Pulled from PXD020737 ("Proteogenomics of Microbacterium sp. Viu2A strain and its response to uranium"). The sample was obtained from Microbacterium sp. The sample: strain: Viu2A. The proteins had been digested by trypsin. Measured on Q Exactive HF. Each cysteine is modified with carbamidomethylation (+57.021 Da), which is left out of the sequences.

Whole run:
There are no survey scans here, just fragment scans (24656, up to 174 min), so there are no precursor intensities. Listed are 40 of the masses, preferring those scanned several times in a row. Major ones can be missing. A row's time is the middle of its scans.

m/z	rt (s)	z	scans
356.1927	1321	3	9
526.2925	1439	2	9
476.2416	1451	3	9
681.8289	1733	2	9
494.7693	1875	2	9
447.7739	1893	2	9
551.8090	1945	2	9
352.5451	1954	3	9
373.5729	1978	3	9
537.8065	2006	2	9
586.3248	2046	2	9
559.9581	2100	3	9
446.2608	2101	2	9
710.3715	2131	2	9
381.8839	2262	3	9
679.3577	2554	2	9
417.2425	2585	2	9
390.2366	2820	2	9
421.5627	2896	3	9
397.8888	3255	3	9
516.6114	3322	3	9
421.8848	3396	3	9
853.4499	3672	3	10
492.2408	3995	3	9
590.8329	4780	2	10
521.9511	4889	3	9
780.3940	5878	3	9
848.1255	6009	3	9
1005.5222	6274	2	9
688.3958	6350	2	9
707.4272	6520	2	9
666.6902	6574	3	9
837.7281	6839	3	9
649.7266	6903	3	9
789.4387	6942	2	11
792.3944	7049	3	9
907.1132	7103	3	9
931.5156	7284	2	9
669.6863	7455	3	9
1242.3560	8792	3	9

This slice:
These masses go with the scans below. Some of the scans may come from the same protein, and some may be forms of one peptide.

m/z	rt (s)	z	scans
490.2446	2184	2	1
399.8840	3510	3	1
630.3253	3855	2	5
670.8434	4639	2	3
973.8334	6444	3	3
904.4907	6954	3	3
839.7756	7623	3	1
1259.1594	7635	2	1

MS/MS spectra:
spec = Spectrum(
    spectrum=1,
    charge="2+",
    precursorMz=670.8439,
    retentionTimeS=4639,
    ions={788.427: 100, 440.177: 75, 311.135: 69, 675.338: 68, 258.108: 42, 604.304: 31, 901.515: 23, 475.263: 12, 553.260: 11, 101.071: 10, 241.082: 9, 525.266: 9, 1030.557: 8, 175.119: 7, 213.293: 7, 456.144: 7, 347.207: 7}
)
Putative peptide: (pyro)-QAQEILAEQATR
Confidence: very strong
Interpreted peaks:
101.071: imm Q
175.119: y1
258.108: internal QE
311.135: b3
347.207: y3
440.177: b4
475.263: y4
525.266: a5
553.260: b5
604.304: y5
675.338: y6
788.427: y7
901.515: y8
1030.557: y9

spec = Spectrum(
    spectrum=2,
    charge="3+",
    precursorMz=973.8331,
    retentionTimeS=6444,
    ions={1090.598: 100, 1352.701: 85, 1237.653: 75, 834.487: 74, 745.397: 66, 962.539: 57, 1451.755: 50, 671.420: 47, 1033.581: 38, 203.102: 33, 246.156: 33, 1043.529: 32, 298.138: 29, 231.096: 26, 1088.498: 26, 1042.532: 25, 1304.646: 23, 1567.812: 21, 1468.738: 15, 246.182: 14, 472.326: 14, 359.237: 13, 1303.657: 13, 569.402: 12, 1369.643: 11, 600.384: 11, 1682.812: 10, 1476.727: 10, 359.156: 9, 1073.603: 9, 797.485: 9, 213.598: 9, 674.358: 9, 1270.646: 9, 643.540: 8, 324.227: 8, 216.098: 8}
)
Putative peptide: TEQSETQQRPALVVDFGAQYAQLIAR
Confidence: very strong
Interpreted peaks:
203.102: a2
216.098: internal QS
231.096: b2
246.156: y2
359.156: b3
359.237: y3
472.326: y4
600.384: y5
671.420: y6
834.487: y7
962.539: y8
1033.581: y9
1043.529: b19(2+)
1088.498: b9
1090.598: y10
1237.653: y11
1352.701: y12
1451.755: y13
1468.738: b13
1567.812: b14
1682.812: b15

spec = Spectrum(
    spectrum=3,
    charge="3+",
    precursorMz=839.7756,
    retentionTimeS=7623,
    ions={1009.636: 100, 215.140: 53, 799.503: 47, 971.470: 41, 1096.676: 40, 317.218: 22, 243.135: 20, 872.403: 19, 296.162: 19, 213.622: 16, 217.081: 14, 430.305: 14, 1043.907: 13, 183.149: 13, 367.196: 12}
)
Putative peptide: EIAAGSDLDVYSEASPLGQAILGLK
Confidence: strong
Interpreted peaks:
215.140: a2
217.081: internal SE
243.135: b2
296.162: b3-H2O
317.218: y3
367.196: b4-H2O
430.305: y4
799.503: y8
872.403: b9
971.470: b10
1009.636: y10
1096.676: y11

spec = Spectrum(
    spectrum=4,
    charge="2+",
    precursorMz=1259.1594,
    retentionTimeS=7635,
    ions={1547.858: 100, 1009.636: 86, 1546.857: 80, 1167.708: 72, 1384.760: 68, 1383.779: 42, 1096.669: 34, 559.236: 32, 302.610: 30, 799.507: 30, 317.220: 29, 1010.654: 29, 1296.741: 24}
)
The same neutral mass as scan 3, at another charge and at about the same time. The peaks in common include scan 3's y3, y8, y10 and y11.
Putative peptide: EIAAGSDLDVYSEASPLGQAILGLK
Confidence: strong
Interpreted peaks:
317.220: y3
799.507: y8
1009.636: y10
1096.669: y11
1167.708: y12
1296.741: y13
1383.779: y14
1546.857: y15
1547.858: y15 13C

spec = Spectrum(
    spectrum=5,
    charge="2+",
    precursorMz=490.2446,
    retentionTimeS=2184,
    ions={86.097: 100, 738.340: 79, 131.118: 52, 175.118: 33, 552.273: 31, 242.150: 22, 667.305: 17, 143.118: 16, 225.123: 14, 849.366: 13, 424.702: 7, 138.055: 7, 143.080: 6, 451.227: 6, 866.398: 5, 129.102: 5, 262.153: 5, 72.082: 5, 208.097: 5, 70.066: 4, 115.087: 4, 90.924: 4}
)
Putative peptide: LQADTFER
Confidence: very strong
Interpreted peaks:
86.097: imm L/I
175.118: y1
225.123: b2-NH3
242.150: b2
424.702: y7-H2O(2+)
451.227: y3
552.273: y4
667.305: y5
738.340: y6
849.366: y7-NH3
866.398: y7

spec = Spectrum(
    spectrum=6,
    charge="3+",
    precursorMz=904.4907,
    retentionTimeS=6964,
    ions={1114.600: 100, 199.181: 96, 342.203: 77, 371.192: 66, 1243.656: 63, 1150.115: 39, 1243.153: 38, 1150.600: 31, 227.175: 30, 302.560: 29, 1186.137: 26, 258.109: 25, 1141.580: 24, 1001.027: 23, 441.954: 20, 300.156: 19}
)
Putative peptide: LLDAAGGIAWIGLYRPSPEEVASVAR
Confidence: weak
Interpreted peaks:
199.181: a2
227.175: b2
258.109: internal DAA
300.156: internal LDA
342.203: b3
371.192: internal LDAA
1001.027: y18(2+)
1114.600: y21(2+)
1141.580: y11
1150.115: y22(2+)
1243.153: y24(2+)
1243.656: y24(2+) 13C

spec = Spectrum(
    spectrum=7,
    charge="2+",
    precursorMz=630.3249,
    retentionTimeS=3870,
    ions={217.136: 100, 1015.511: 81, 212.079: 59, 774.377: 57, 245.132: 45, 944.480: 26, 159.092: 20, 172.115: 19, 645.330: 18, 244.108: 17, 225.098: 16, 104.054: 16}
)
Putative peptide: MLAGLEEVNAGR
Confidence: strong
Interpreted peaks:
104.054: imm M
217.136: a2
245.132: b2
645.330: y6
774.377: y7
944.480: y9
1015.511: y10

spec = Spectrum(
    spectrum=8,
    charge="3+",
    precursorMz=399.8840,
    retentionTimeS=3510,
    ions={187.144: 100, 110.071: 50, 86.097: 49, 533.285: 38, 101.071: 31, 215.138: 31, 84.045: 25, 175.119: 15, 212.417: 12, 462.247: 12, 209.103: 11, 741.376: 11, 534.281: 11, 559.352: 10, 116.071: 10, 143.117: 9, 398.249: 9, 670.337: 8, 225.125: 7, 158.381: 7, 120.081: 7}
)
Putative peptide: TLELAHAWTR
Confidence: very strong
Interpreted peaks:
84.045: imm E-H2O
86.097: imm L/I
110.071: imm H
175.119: y1
187.144: a2
209.103: internal AH
215.138: b2
462.247: y3
533.285: y4
670.337: y5
741.376: y6

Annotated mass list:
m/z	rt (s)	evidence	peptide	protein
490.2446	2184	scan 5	LQADTFER	Polyprenyl synthetase family protein (A0AAD3X3J1)
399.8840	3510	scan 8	TLELAHAWTR	Polyprenyl synthetase family protein (A0AAD3X3J1)
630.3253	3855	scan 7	MLAGLEEVNAGR	ugpC
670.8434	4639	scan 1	(pyro)-QAQEILAEQATR	rpsB
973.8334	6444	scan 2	TEQSETQQRPALVVDFGAQYAQLIAR	guaA
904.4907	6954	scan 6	LLDAAGGIAWIGLYRPSPEEVASVAR (uncertain)	Magnesium and cobalt transport protein CorA (A0ACD4B5Y4), if the peptide is right
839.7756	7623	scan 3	EIAAGSDLDVYSEASPLGQAILGLK	greA
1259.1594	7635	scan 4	EIAAGSDLDVYSEASPLGQAILGLK	greA

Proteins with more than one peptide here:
- Scans 5 and 8: 2 peptides of Polyprenyl synthetase family protein (F6W70_02825, A0AAD3X3J1, Microbacterium maritypicum). These scans cover residues 158-165 and 314-323 of its 353 residues.